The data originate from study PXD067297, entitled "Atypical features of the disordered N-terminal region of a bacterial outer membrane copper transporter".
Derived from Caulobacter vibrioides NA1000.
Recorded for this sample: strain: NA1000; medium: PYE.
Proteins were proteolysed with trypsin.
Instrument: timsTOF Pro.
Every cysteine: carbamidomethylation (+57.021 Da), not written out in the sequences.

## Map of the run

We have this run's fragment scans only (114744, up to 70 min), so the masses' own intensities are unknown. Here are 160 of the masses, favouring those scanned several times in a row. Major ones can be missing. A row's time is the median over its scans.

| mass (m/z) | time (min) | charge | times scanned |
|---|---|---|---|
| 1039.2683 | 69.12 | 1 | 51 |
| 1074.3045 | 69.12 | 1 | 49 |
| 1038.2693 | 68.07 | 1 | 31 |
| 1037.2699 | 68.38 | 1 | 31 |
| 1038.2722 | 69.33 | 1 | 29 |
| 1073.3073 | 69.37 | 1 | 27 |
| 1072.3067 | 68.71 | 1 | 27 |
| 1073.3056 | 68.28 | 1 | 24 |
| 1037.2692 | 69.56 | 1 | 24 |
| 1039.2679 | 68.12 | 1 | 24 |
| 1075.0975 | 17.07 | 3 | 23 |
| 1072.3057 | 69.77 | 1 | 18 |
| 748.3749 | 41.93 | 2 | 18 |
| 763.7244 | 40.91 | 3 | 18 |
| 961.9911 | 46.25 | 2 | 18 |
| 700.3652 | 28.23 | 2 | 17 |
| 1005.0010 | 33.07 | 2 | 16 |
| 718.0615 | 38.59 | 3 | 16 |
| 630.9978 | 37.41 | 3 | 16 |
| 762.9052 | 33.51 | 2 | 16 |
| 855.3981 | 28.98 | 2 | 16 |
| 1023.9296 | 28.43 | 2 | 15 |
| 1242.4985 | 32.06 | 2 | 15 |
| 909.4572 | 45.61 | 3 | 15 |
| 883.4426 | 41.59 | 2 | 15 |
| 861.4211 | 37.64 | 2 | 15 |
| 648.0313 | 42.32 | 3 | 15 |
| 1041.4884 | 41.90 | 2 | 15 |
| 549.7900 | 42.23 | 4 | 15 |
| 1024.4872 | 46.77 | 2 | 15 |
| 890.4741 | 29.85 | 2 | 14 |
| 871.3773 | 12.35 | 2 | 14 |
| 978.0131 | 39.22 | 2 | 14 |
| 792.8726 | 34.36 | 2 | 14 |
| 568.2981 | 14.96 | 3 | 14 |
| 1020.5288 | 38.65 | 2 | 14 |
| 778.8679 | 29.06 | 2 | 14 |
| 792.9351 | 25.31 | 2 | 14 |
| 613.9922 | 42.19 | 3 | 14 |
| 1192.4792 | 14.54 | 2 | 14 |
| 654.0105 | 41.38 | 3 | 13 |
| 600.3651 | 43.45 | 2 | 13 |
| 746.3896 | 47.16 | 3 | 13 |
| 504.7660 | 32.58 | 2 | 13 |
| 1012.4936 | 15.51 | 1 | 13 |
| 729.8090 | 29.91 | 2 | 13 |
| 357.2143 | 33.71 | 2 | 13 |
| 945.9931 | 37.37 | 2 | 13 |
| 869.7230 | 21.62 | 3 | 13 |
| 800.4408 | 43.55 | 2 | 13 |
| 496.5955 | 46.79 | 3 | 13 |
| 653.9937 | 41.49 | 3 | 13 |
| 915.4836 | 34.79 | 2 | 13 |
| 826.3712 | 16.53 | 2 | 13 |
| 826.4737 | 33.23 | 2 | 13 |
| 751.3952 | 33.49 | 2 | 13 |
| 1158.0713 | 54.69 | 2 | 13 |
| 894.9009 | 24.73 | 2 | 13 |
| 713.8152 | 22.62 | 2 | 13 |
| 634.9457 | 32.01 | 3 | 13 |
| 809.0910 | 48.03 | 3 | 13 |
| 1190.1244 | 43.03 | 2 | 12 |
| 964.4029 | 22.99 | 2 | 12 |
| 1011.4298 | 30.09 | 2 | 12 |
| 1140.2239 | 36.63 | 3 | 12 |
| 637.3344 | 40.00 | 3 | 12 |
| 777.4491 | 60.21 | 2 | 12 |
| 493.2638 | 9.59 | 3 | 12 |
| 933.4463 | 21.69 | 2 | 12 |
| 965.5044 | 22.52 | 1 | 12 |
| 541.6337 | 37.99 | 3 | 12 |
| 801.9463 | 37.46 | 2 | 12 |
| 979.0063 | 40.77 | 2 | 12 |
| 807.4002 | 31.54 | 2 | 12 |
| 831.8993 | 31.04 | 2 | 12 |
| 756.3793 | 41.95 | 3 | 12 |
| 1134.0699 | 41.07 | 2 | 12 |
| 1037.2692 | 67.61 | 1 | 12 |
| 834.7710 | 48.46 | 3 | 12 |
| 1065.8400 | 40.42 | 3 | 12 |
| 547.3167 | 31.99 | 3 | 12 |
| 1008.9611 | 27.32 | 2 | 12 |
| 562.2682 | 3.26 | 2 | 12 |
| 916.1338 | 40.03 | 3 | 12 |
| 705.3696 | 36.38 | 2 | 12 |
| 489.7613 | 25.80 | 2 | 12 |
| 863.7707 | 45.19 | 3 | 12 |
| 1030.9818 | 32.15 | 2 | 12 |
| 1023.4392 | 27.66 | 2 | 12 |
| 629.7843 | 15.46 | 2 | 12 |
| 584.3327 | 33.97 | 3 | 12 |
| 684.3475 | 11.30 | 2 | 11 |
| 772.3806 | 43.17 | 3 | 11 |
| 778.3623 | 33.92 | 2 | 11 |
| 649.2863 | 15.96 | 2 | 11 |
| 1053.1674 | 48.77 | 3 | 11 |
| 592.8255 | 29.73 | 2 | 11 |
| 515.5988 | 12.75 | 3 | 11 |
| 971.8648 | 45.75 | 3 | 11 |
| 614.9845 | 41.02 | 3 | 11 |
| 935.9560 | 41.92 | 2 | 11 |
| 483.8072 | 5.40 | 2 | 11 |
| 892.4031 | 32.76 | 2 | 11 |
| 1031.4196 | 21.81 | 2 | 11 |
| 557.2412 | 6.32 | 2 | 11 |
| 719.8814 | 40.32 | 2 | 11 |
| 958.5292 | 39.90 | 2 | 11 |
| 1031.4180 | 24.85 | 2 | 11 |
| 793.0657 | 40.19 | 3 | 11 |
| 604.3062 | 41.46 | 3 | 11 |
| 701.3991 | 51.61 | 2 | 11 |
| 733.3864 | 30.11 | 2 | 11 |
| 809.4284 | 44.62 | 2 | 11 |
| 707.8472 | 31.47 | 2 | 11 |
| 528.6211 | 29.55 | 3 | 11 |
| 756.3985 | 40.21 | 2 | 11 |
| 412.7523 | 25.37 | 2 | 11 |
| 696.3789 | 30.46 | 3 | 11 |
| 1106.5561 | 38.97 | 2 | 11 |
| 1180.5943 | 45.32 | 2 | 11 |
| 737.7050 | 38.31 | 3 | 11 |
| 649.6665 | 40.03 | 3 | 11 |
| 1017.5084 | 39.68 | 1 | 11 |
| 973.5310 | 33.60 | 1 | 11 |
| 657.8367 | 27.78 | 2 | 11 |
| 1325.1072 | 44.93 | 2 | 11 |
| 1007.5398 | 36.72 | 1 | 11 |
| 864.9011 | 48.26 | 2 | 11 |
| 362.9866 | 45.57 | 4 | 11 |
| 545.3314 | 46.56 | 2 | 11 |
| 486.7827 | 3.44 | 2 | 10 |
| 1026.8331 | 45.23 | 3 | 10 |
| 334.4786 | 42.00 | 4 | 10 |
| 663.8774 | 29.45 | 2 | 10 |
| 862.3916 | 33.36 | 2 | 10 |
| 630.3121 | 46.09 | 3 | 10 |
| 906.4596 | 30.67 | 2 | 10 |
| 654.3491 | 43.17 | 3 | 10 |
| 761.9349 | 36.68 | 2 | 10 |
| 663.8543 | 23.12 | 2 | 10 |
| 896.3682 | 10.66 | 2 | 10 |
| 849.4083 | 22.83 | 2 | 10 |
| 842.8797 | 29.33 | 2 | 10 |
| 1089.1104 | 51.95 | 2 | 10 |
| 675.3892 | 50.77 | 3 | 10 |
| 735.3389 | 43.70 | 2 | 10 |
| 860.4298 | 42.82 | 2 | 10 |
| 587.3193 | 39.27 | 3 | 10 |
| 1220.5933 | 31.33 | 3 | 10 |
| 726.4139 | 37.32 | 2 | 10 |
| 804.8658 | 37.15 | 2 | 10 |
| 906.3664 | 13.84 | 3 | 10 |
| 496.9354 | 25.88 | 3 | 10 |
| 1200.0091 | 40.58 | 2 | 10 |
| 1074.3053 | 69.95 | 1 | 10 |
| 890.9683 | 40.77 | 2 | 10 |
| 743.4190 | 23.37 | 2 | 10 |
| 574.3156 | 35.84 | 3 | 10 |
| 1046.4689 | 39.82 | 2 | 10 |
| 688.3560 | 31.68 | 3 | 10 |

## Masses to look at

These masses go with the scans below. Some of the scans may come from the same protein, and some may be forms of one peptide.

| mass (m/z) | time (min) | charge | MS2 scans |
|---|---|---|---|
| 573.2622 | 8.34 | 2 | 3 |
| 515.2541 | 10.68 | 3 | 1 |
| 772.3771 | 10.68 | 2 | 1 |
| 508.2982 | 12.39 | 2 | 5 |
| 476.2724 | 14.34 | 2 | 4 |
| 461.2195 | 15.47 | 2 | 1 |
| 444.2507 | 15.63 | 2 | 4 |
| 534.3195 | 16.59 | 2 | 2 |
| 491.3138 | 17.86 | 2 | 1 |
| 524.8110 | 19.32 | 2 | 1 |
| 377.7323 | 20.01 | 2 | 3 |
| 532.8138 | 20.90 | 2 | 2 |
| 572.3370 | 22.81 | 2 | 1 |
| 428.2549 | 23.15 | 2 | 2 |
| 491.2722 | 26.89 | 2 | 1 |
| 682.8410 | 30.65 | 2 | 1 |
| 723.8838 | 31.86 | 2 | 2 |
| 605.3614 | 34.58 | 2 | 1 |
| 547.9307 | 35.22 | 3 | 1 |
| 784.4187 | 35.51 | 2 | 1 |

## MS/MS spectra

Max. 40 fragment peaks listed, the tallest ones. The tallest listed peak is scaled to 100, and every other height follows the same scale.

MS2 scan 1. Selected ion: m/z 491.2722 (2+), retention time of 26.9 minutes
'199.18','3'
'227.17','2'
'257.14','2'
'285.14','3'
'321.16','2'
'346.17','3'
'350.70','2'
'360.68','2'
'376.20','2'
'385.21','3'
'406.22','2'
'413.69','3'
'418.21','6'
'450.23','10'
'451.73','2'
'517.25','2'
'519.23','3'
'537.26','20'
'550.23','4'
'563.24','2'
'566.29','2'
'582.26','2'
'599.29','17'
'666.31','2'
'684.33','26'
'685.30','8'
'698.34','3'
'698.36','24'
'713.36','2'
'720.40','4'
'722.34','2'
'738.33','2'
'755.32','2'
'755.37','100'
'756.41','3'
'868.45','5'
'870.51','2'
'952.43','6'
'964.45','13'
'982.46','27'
Ions assigned: 450.23 y4 | 537.26 y5 | 684.33 y6 | 755.37 y7 | 868.45 y8 | 346.17 y3-17 | 666.31 y6-18 | 199.18 a2
Match: LIAFSSTSR
Est. probability: 0.99
Protein: NADH-ubiquinone oxidoreductase (CCNA_03538, A0A0H3CF78)

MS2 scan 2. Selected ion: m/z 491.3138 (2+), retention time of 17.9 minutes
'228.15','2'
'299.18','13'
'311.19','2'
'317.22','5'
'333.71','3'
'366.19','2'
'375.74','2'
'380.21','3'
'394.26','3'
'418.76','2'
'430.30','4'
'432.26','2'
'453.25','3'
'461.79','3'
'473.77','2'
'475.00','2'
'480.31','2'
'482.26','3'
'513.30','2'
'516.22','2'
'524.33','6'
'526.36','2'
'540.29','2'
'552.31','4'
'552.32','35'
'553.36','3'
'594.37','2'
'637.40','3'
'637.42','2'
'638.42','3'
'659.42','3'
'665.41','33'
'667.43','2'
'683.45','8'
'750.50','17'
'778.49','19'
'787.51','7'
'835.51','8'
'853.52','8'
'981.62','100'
Ions assigned: 317.22 y3 | 430.30 y4 | 683.45 y7 | 299.18 b3 | 453.25 b5 | 552.32 b6 | 665.41 b7 | 778.49 b8 | 835.51 b9 | 333.71 y7-17^2 | 524.33 a6 | 750.50 a8 | 981.62 p
Match: AARPGVIIGK
Est. probability: 0.99
Protein: Small ribosomal subunit protein uS3 (rpsC, B8H4E0)

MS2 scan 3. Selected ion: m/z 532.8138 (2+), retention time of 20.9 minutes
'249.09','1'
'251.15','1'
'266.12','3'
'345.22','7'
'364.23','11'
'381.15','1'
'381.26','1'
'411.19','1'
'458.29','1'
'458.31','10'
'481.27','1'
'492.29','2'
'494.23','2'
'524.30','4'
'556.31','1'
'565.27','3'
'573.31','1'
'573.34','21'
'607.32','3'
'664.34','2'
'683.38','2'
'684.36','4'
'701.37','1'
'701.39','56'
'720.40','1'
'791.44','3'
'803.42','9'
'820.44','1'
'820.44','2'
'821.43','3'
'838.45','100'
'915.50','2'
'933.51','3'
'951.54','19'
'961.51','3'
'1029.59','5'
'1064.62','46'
Ions assigned: 345.22 y3 | 458.31 y4 | 573.34 y5 | 701.39 y6 | 838.45 y7 | 951.54 y8 | 364.23 b3 | 492.29 b4 | 607.32 b5 | 720.40 b6 | 791.44 b7 | 556.31 y5-17 | 683.38 y6-18 | 684.36 y6-17 | 820.44 y7-18 | 821.43 y7-17 | 524.30 p-17^2 | 1064.62 p | 251.15 int. LH | 266.12 int. HQ | 381.15 int. HQD | 494.23 int. LHQD
Match: LLHQDLAVR
Est. probability: 0.99
Protein: Small ribosomal subunit protein uS3 (rpsC, B8H4E0)

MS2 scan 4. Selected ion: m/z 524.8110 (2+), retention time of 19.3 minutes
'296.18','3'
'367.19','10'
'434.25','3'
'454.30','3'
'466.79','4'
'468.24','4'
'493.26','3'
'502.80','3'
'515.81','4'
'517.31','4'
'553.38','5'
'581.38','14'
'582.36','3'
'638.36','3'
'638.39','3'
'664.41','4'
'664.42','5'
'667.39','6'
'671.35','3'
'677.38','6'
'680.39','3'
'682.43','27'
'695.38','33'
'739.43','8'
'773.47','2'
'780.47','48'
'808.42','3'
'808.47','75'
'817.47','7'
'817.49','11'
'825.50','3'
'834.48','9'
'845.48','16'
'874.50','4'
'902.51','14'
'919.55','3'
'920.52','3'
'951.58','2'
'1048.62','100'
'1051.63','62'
Ions assigned: 367.19 y3 | 468.24 y4 | 834.48 y7 | 581.38 b5 | 682.43 b6 | 845.48 b7 | 902.51 b8 | 664.41 b6-18 | 553.38 a5 | 817.49 a7 | 515.81 p-18^2 | 1048.62 p
Match: TIRPLTYGK
Est. probability: 0.99
Protein: TonB-dependent maltose outer membrane transporter malA (malA, A0A0H3C8W8)

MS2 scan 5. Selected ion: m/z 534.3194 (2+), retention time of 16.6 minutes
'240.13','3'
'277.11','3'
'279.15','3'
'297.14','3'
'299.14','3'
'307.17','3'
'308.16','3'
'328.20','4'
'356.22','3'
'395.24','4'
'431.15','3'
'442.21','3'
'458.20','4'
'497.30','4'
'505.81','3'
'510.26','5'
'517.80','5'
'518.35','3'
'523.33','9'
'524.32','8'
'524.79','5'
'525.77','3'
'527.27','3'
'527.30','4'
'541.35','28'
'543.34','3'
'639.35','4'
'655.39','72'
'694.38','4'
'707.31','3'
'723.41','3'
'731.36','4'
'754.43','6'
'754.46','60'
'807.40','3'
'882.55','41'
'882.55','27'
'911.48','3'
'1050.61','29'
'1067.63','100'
Ions assigned: 541.35 y5 | 655.39 y6 | 328.20 y6^2 | 754.46 y7 | 882.55 y8 | 505.81 y9^2 | 527.30 b5 | 723.41 b7 | 524.32 y5-17 | 497.30 y9-17^2 | 395.24 b4-18 | 510.26 b5-17 | 1067.63 p
Match: GQKVNPVGLR
Est. probability: 0.99
Protein: Small ribosomal subunit protein uS3 (rpsC, B8H4E0)

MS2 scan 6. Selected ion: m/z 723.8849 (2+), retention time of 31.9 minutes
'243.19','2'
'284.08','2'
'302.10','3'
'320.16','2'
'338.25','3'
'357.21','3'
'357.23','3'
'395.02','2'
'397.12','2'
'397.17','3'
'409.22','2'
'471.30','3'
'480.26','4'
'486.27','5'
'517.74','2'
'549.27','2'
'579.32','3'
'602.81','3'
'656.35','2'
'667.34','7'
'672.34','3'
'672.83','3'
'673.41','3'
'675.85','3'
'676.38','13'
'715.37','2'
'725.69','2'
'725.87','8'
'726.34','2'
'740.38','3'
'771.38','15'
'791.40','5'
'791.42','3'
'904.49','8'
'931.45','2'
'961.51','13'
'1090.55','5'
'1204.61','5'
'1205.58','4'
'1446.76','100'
Ions assigned: 409.22 y3 | 480.26 y4 | 579.32 y5 | 676.38 y6 | 791.40 y7 | 904.49 y8 | 961.51 y9 | 1090.55 y10 | 1205.58 y11 | 667.34 y12^2 | 357.21 b3 | 656.35 b6 | 771.38 b7 | 715.37 p-17^2 | 1446.76 p | 302.10 int. DEG
Match: LKDEGLDPVAFSR
Est. probability: 0.99
Protein: NADH-ubiquinone oxidoreductase (CCNA_03538, A0A0H3CF78)

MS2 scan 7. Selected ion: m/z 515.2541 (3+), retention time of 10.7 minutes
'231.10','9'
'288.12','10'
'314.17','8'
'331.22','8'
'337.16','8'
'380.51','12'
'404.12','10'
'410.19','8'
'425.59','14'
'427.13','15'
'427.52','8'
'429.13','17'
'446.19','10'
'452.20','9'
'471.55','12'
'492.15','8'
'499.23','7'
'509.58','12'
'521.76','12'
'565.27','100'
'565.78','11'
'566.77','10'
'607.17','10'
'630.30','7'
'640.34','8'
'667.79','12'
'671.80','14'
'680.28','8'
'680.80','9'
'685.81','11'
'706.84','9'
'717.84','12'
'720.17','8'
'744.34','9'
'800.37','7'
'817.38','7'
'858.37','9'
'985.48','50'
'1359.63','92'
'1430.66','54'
Ions assigned: 817.38 y8 | 985.48 y10 | 521.76 y11^2 | 565.27 y12^2 | 1359.63 y14 | 1430.66 y15 | 800.37 y8-17 | 671.80 y14-17^2 | 706.84 y15-18^2 | 509.58 p-17^3
Match: LATESGPAGEGGGRER
Est. probability: 0.90
Protein: Small ribosomal subunit protein uS3 (rpsC, B8H4E0)

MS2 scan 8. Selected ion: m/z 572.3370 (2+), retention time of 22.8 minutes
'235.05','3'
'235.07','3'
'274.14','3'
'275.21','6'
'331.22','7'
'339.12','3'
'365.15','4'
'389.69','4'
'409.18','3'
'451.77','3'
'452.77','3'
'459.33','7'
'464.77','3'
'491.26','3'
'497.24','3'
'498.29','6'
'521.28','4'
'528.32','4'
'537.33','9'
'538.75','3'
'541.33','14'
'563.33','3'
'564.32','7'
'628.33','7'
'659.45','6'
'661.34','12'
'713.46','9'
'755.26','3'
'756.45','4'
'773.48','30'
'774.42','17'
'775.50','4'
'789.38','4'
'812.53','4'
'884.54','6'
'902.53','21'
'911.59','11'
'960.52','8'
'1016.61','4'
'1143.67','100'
Ions assigned: 275.21 y2 | 459.33 y4 | 659.45 y6 | 773.48 y7 | 902.53 y8 | 451.77 y8^2 | 756.45 y7-17 | 563.33 p-18^2 | 1143.67 p
Match: AGLENSIALKK
Est. probability: 0.50
Alternatives: AGIENSIALKK (0.50)
These differ only by I and L, which have the same mass.
Protein: TonB-dependent maltose outer membrane transporter malA (malA, A0A0H3C8W8)

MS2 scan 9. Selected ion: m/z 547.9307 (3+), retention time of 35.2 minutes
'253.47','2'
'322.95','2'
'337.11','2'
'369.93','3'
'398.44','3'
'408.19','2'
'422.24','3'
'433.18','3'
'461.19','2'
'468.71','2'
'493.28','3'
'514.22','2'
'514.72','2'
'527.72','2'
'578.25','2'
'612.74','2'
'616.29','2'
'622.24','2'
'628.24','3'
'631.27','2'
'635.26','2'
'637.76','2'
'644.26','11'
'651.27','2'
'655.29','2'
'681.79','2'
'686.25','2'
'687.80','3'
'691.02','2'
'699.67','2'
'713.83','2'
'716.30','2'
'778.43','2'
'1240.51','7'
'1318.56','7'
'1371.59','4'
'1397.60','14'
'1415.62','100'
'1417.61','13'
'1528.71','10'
Ions assigned: none made
Match: unidentified

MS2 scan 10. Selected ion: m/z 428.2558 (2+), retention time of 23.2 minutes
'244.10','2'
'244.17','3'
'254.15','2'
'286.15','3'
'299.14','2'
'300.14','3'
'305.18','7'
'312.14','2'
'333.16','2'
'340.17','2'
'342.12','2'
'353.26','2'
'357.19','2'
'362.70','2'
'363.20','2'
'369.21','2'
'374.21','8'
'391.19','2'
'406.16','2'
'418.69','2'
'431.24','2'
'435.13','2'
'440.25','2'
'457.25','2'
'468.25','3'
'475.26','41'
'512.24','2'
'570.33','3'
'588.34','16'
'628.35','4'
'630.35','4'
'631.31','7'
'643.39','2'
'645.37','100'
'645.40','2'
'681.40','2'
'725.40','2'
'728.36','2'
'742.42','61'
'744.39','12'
Ions assigned: 374.21 y3 | 475.26 y4 | 588.34 y5 | 645.37 y6 | 742.42 y7 | 286.15 y2-17 | 457.25 y4-18 | 570.33 y5-18 | 628.35 y6-17 | 363.20 y7-17^2 | 369.21 int. PGLT | 440.25 int. PGLTA
Match: LPGLTAQR
Est. probability: 0.99
Protein: TonB-dependent maltose outer membrane transporter malA (malA, A0A0H3C8W8)

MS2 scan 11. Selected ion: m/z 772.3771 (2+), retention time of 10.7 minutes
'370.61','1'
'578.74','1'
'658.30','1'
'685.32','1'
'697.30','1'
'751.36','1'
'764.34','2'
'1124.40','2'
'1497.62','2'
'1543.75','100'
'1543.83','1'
Ions assigned: 685.32 b15^2 | 1543.75 p
Match: LATESGPAGEGGGRER
Est. probability: 0.60
Protein: Small ribosomal subunit protein uS3 (rpsC, B8H4E0), if the peptide is right

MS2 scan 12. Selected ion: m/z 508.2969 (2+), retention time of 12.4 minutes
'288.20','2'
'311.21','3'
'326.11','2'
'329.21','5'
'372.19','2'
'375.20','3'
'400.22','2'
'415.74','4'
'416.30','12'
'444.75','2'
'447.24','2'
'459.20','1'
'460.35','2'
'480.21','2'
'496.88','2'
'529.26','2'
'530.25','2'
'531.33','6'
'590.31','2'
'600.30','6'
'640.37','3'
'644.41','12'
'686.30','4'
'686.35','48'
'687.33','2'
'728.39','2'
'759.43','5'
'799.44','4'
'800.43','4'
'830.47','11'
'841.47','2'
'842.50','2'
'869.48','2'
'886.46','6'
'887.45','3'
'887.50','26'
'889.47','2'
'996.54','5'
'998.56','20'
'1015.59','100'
Ions assigned: 288.20 y2 | 416.30 y3 | 531.33 y4 | 644.41 y5 | 759.43 y6 | 830.47 y7 | 415.74 y7^2 | 887.50 y8 | 372.19 b4 | 600.30 b6 | 728.39 b7 | 841.47 b8 | 869.48 y8-18 | 1015.59 p
Match: KGADIDKLR
Est. probability: 0.99
Protein: Small ribosomal subunit protein uS3 (rpsC, B8H4E0)

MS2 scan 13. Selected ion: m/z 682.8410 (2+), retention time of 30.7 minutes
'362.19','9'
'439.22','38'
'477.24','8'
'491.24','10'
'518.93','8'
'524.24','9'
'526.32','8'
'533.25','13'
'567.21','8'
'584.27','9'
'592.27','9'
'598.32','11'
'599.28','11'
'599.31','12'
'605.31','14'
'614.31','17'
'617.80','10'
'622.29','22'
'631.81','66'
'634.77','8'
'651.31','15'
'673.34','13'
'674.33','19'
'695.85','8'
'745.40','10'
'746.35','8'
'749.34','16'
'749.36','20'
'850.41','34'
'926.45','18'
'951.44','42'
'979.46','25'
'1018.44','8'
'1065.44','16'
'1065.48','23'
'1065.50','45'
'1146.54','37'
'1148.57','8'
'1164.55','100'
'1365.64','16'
Ions assigned: 439.22 y3 | 749.36 y5 | 850.41 y6 | 951.44 y7 | 1065.50 y8 | 533.25 y8^2 | 1164.55 y9 | 926.45 b8 | 584.27 y4-18 | 524.24 y8-18^2 | 1146.54 y9-18 | 598.32 b6-18 | 599.31 b6-17 | 745.40 b7-18 | 674.33 p-17^2
Match: TVVNTTFYYEK
Est. probability: 0.99
Protein: TonB-dependent maltose outer membrane transporter malA (malA, A0A0H3C8W8)

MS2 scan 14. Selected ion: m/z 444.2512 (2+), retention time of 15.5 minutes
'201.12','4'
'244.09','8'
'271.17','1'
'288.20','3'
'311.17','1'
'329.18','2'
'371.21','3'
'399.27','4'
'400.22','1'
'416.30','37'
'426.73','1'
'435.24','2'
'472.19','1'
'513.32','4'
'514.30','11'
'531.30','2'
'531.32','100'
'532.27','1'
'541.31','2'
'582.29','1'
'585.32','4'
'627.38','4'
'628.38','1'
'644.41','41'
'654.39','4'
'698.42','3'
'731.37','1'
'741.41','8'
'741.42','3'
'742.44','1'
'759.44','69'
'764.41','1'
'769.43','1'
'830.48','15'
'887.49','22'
Compared with scan 12, the neutral mass is about 128.09 Da lighter. Shared peaks include that scan's y2, y3, y4, y5, y6 and y7. Moved by the same mass: that scan's b4 to 244.09 (b3 here).
Ions assigned: 288.20 y2 | 416.30 y3 | 531.32 y4 | 644.41 y5 | 759.44 y6 | 830.48 y7 | 244.09 b3 | 399.27 y3-17 | 513.32 y4-18 | 514.30 y4-17 | 627.38 y5-17 | 741.42 y6-18 | 371.21 y6-18^2 | 582.29 b6-18 | 435.24 p-18^2 | 887.49 p
Match: GADIDKLR
Est. probability: 0.99
Protein: Small ribosomal subunit protein uS3 (rpsC, B8H4E0)

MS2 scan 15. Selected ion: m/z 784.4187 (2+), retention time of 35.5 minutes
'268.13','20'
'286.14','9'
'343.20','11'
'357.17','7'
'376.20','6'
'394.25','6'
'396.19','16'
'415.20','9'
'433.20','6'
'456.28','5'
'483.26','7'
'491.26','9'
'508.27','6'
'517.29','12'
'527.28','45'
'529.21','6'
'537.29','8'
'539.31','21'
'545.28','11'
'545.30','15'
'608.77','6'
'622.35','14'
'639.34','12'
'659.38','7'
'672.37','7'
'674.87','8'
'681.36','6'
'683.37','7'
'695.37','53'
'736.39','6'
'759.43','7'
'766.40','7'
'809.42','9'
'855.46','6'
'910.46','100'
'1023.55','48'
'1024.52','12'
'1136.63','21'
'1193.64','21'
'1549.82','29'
Ions assigned: 695.37 y7 | 809.42 y8 | 910.46 y9 | 1023.55 y10 | 1136.63 y11 | 1193.64 y12 | 683.37 y14^2 | 545.30 b6 | 759.43 b8 | 674.87 y14-17^2 | 286.14 b3-18 | 527.28 b6-18 | 855.46 b9-18 | 343.20 int. TAGL
Match: TTTAGLITNGTFSGVK
Est. probability: 0.90
Protein: TonB-dependent maltose outer membrane transporter malA (malA, A0A0H3C8W8)

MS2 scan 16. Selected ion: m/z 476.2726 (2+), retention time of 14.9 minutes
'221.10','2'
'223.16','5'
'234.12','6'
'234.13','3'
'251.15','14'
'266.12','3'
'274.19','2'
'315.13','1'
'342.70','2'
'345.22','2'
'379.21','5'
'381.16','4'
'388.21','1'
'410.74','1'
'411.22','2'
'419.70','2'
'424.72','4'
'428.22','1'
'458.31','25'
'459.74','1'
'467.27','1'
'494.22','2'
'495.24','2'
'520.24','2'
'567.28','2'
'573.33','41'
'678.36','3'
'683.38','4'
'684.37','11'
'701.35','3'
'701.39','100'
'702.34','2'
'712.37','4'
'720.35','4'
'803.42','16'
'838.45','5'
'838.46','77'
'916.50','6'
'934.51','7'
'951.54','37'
Compared with scan 3, this peptide measures about 113.08 Da lighter. Shared peaks include that scan's y3, y4, y5, y6 and y7. Moved by the same mass: that scan's b3 to 251.15 (b2 here), b4 to 379.21 (b3 here), b7 to 678.36 (b6 here).
Ions assigned: 274.19 y2 | 345.22 y3 | 458.31 y4 | 573.33 y5 | 701.39 y6 | 838.45 y7 | 251.15 b2 | 379.21 b3 | 678.36 b6 | 683.38 y6-18 | 684.37 y6-17 | 223.16 a2 | 467.27 p-18^2 | 266.12 int. HQ
Match: LHQDLAVR
Est. probability: 0.99
Protein: Small ribosomal subunit protein uS3 (rpsC, B8H4E0)

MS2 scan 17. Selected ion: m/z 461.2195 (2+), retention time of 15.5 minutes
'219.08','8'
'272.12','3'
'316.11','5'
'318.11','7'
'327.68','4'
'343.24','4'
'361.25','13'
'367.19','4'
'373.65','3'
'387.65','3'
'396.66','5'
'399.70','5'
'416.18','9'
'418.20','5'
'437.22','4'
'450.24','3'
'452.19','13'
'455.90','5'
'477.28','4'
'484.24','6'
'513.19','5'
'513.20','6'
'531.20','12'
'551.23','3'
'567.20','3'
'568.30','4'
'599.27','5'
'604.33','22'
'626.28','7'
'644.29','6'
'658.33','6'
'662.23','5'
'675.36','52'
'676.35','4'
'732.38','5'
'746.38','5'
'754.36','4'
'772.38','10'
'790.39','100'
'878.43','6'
Ions assigned: 361.25 y3 | 604.33 y5 | 675.36 y6 | 790.39 y7 | 318.11 b3 | 343.24 y3-18 | 772.38 y7-18 | 416.18 int. AENT
Match: MDAENTLK
Est. probability: 0.95
Protein: NADH-ubiquinone oxidoreductase (CCNA_03538, A0A0H3CF78)

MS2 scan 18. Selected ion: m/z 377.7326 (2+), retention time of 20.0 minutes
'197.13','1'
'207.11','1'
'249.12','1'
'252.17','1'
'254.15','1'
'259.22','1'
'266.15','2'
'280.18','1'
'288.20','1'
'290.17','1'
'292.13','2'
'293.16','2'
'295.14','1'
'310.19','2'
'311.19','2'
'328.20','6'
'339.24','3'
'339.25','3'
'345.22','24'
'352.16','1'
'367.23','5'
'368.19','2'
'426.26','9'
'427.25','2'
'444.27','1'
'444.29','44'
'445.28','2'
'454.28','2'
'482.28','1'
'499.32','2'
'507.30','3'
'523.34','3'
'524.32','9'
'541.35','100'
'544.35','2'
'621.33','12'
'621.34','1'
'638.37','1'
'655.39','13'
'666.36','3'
Compared with scan 5, the neutral mass is about 313.17 Da lighter. The peaks in common include that scan's y5, y6 and y6^2.
Ions assigned: 288.20 y2 | 345.22 y3 | 444.29 y4 | 541.35 y5 | 655.39 y6 | 328.20 y6^2 | 524.32 y5-17 | 293.16 b3-18 | 254.15 int. PVG | 367.23 int. PVGL | 368.19 int. NPVG
Match: VNPVGLR
Est. probability: 0.99
Protein: Small ribosomal subunit protein uS3 (rpsC, B8H4E0)

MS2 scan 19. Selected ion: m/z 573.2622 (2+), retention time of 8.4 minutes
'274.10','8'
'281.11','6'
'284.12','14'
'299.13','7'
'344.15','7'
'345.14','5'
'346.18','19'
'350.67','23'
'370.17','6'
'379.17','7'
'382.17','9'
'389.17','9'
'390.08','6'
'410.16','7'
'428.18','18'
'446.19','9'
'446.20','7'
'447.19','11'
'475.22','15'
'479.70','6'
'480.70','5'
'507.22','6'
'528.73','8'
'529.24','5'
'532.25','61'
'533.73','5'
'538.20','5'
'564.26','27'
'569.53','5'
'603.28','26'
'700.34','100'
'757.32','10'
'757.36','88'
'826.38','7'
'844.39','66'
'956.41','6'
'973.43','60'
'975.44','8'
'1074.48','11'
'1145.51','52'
Ions assigned: 346.18 y4 | 475.22 y5 | 532.25 y6 | 603.28 y7 | 700.34 y8 | 350.67 y8^2 | 757.36 y9 | 844.39 y10 | 973.43 y11 | 1074.48 y12 | 389.17 b4 | 446.19 b5 | 370.17 y9-18^2 | 826.38 y10-18 | 956.41 y11-17 | 528.73 y12-18^2 | 284.12 b3-18 | 428.18 b5-18 | 564.26 p-18^2 | 1145.51 p
Match: ATESGPAGEGGGR
Est. probability: 0.99
Protein: Small ribosomal subunit protein uS3 (rpsC, B8H4E0)

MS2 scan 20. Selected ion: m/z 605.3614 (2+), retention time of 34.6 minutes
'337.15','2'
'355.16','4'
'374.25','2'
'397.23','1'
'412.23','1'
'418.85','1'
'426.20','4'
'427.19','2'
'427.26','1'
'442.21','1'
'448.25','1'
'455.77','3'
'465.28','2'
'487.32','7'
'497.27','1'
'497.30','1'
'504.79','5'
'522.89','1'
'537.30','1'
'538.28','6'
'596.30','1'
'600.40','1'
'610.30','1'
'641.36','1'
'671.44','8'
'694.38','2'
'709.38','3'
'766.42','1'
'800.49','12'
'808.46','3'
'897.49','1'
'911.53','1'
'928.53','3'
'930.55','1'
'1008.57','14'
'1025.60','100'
Ions assigned: 374.25 y4 | 487.32 y5 | 600.40 y6 | 671.44 y7 | 800.49 y8 | 928.53 y9 | 1025.60 y10 | 911.53 y9-17 | 455.77 y9-18^2 | 1008.57 y10-17 | 504.79 y10-17^2 | 337.15 int. PQE-18 | 355.16 int. PQE | 426.20 int. PQEA | 427.26 int. EAII
Match: AIPQEAIIGVAK
Est. probability: 0.99
Protein: TonB-dependent maltose outer membrane transporter malA (malA, A0A0H3C8W8)

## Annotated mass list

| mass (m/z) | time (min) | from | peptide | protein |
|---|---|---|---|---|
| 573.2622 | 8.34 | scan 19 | ATESGPAGEGGGR | rpsC |
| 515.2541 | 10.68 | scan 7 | LATESGPAGEGGGRER | rpsC |
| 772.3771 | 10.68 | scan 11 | LATESGPAGEGGGRER (uncertain) | rpsC, if the peptide is right |
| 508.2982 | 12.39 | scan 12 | KGADIDKLR | rpsC |
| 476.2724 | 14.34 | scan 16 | LHQDLAVR | rpsC |
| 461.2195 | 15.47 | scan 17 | MDAENTLK | NADH-ubiquinone oxidoreductase (A0A0H3CF78) |
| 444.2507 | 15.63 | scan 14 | GADIDKLR | rpsC |
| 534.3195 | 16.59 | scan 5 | GQKVNPVGLR | rpsC |
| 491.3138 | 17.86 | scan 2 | AARPGVIIGK | rpsC |
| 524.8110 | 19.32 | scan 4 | TIRPLTYGK | malA |
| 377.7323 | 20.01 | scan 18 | VNPVGLR | rpsC |
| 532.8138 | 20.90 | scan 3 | LLHQDLAVR | rpsC |
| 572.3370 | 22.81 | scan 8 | AGLENSIALKK (I or L uncertain) | malA |
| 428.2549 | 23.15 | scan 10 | LPGLTAQR | malA |
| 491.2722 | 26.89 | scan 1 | LIAFSSTSR | NADH-ubiquinone oxidoreductase (A0A0H3CF78) |
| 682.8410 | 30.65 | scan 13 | TVVNTTFYYEK | malA |
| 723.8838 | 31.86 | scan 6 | LKDEGLDPVAFSR | NADH-ubiquinone oxidoreductase (A0A0H3CF78) |
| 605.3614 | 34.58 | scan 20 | AIPQEAIIGVAK | malA |
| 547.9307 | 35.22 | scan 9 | unknown | - |
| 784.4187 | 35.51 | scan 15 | TTTAGLITNGTFSGVK | malA |

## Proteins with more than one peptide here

- Scans 1, 6 and 17: 3 peptides of NADH-ubiquinone oxidoreductase (CCNA_03538, A0A0H3CF78). These scans cover residues 1-8, 28-40 and 93-101 of its 289 residues.
- Scans 2, 3, 5, 7, 12, 14, 16, 18 and 19: 9 peptides of Small ribosomal subunit protein uS3 (rpsC, B8H4E0). These scans cover residues 2-11, 32-40, 70-88 and 219-234 of its 250 residues. Scan 11 may belong here too.
- Scans 4, 8, 10, 13, 15 and 20: 6 peptides of TonB-dependent maltose outer membrane transporter malA (malA, A0A0H3C8W8). These scans cover residues 54-64, 93-100, 172-180, 320-335, 509-520 and 815-825 of its 921 residues.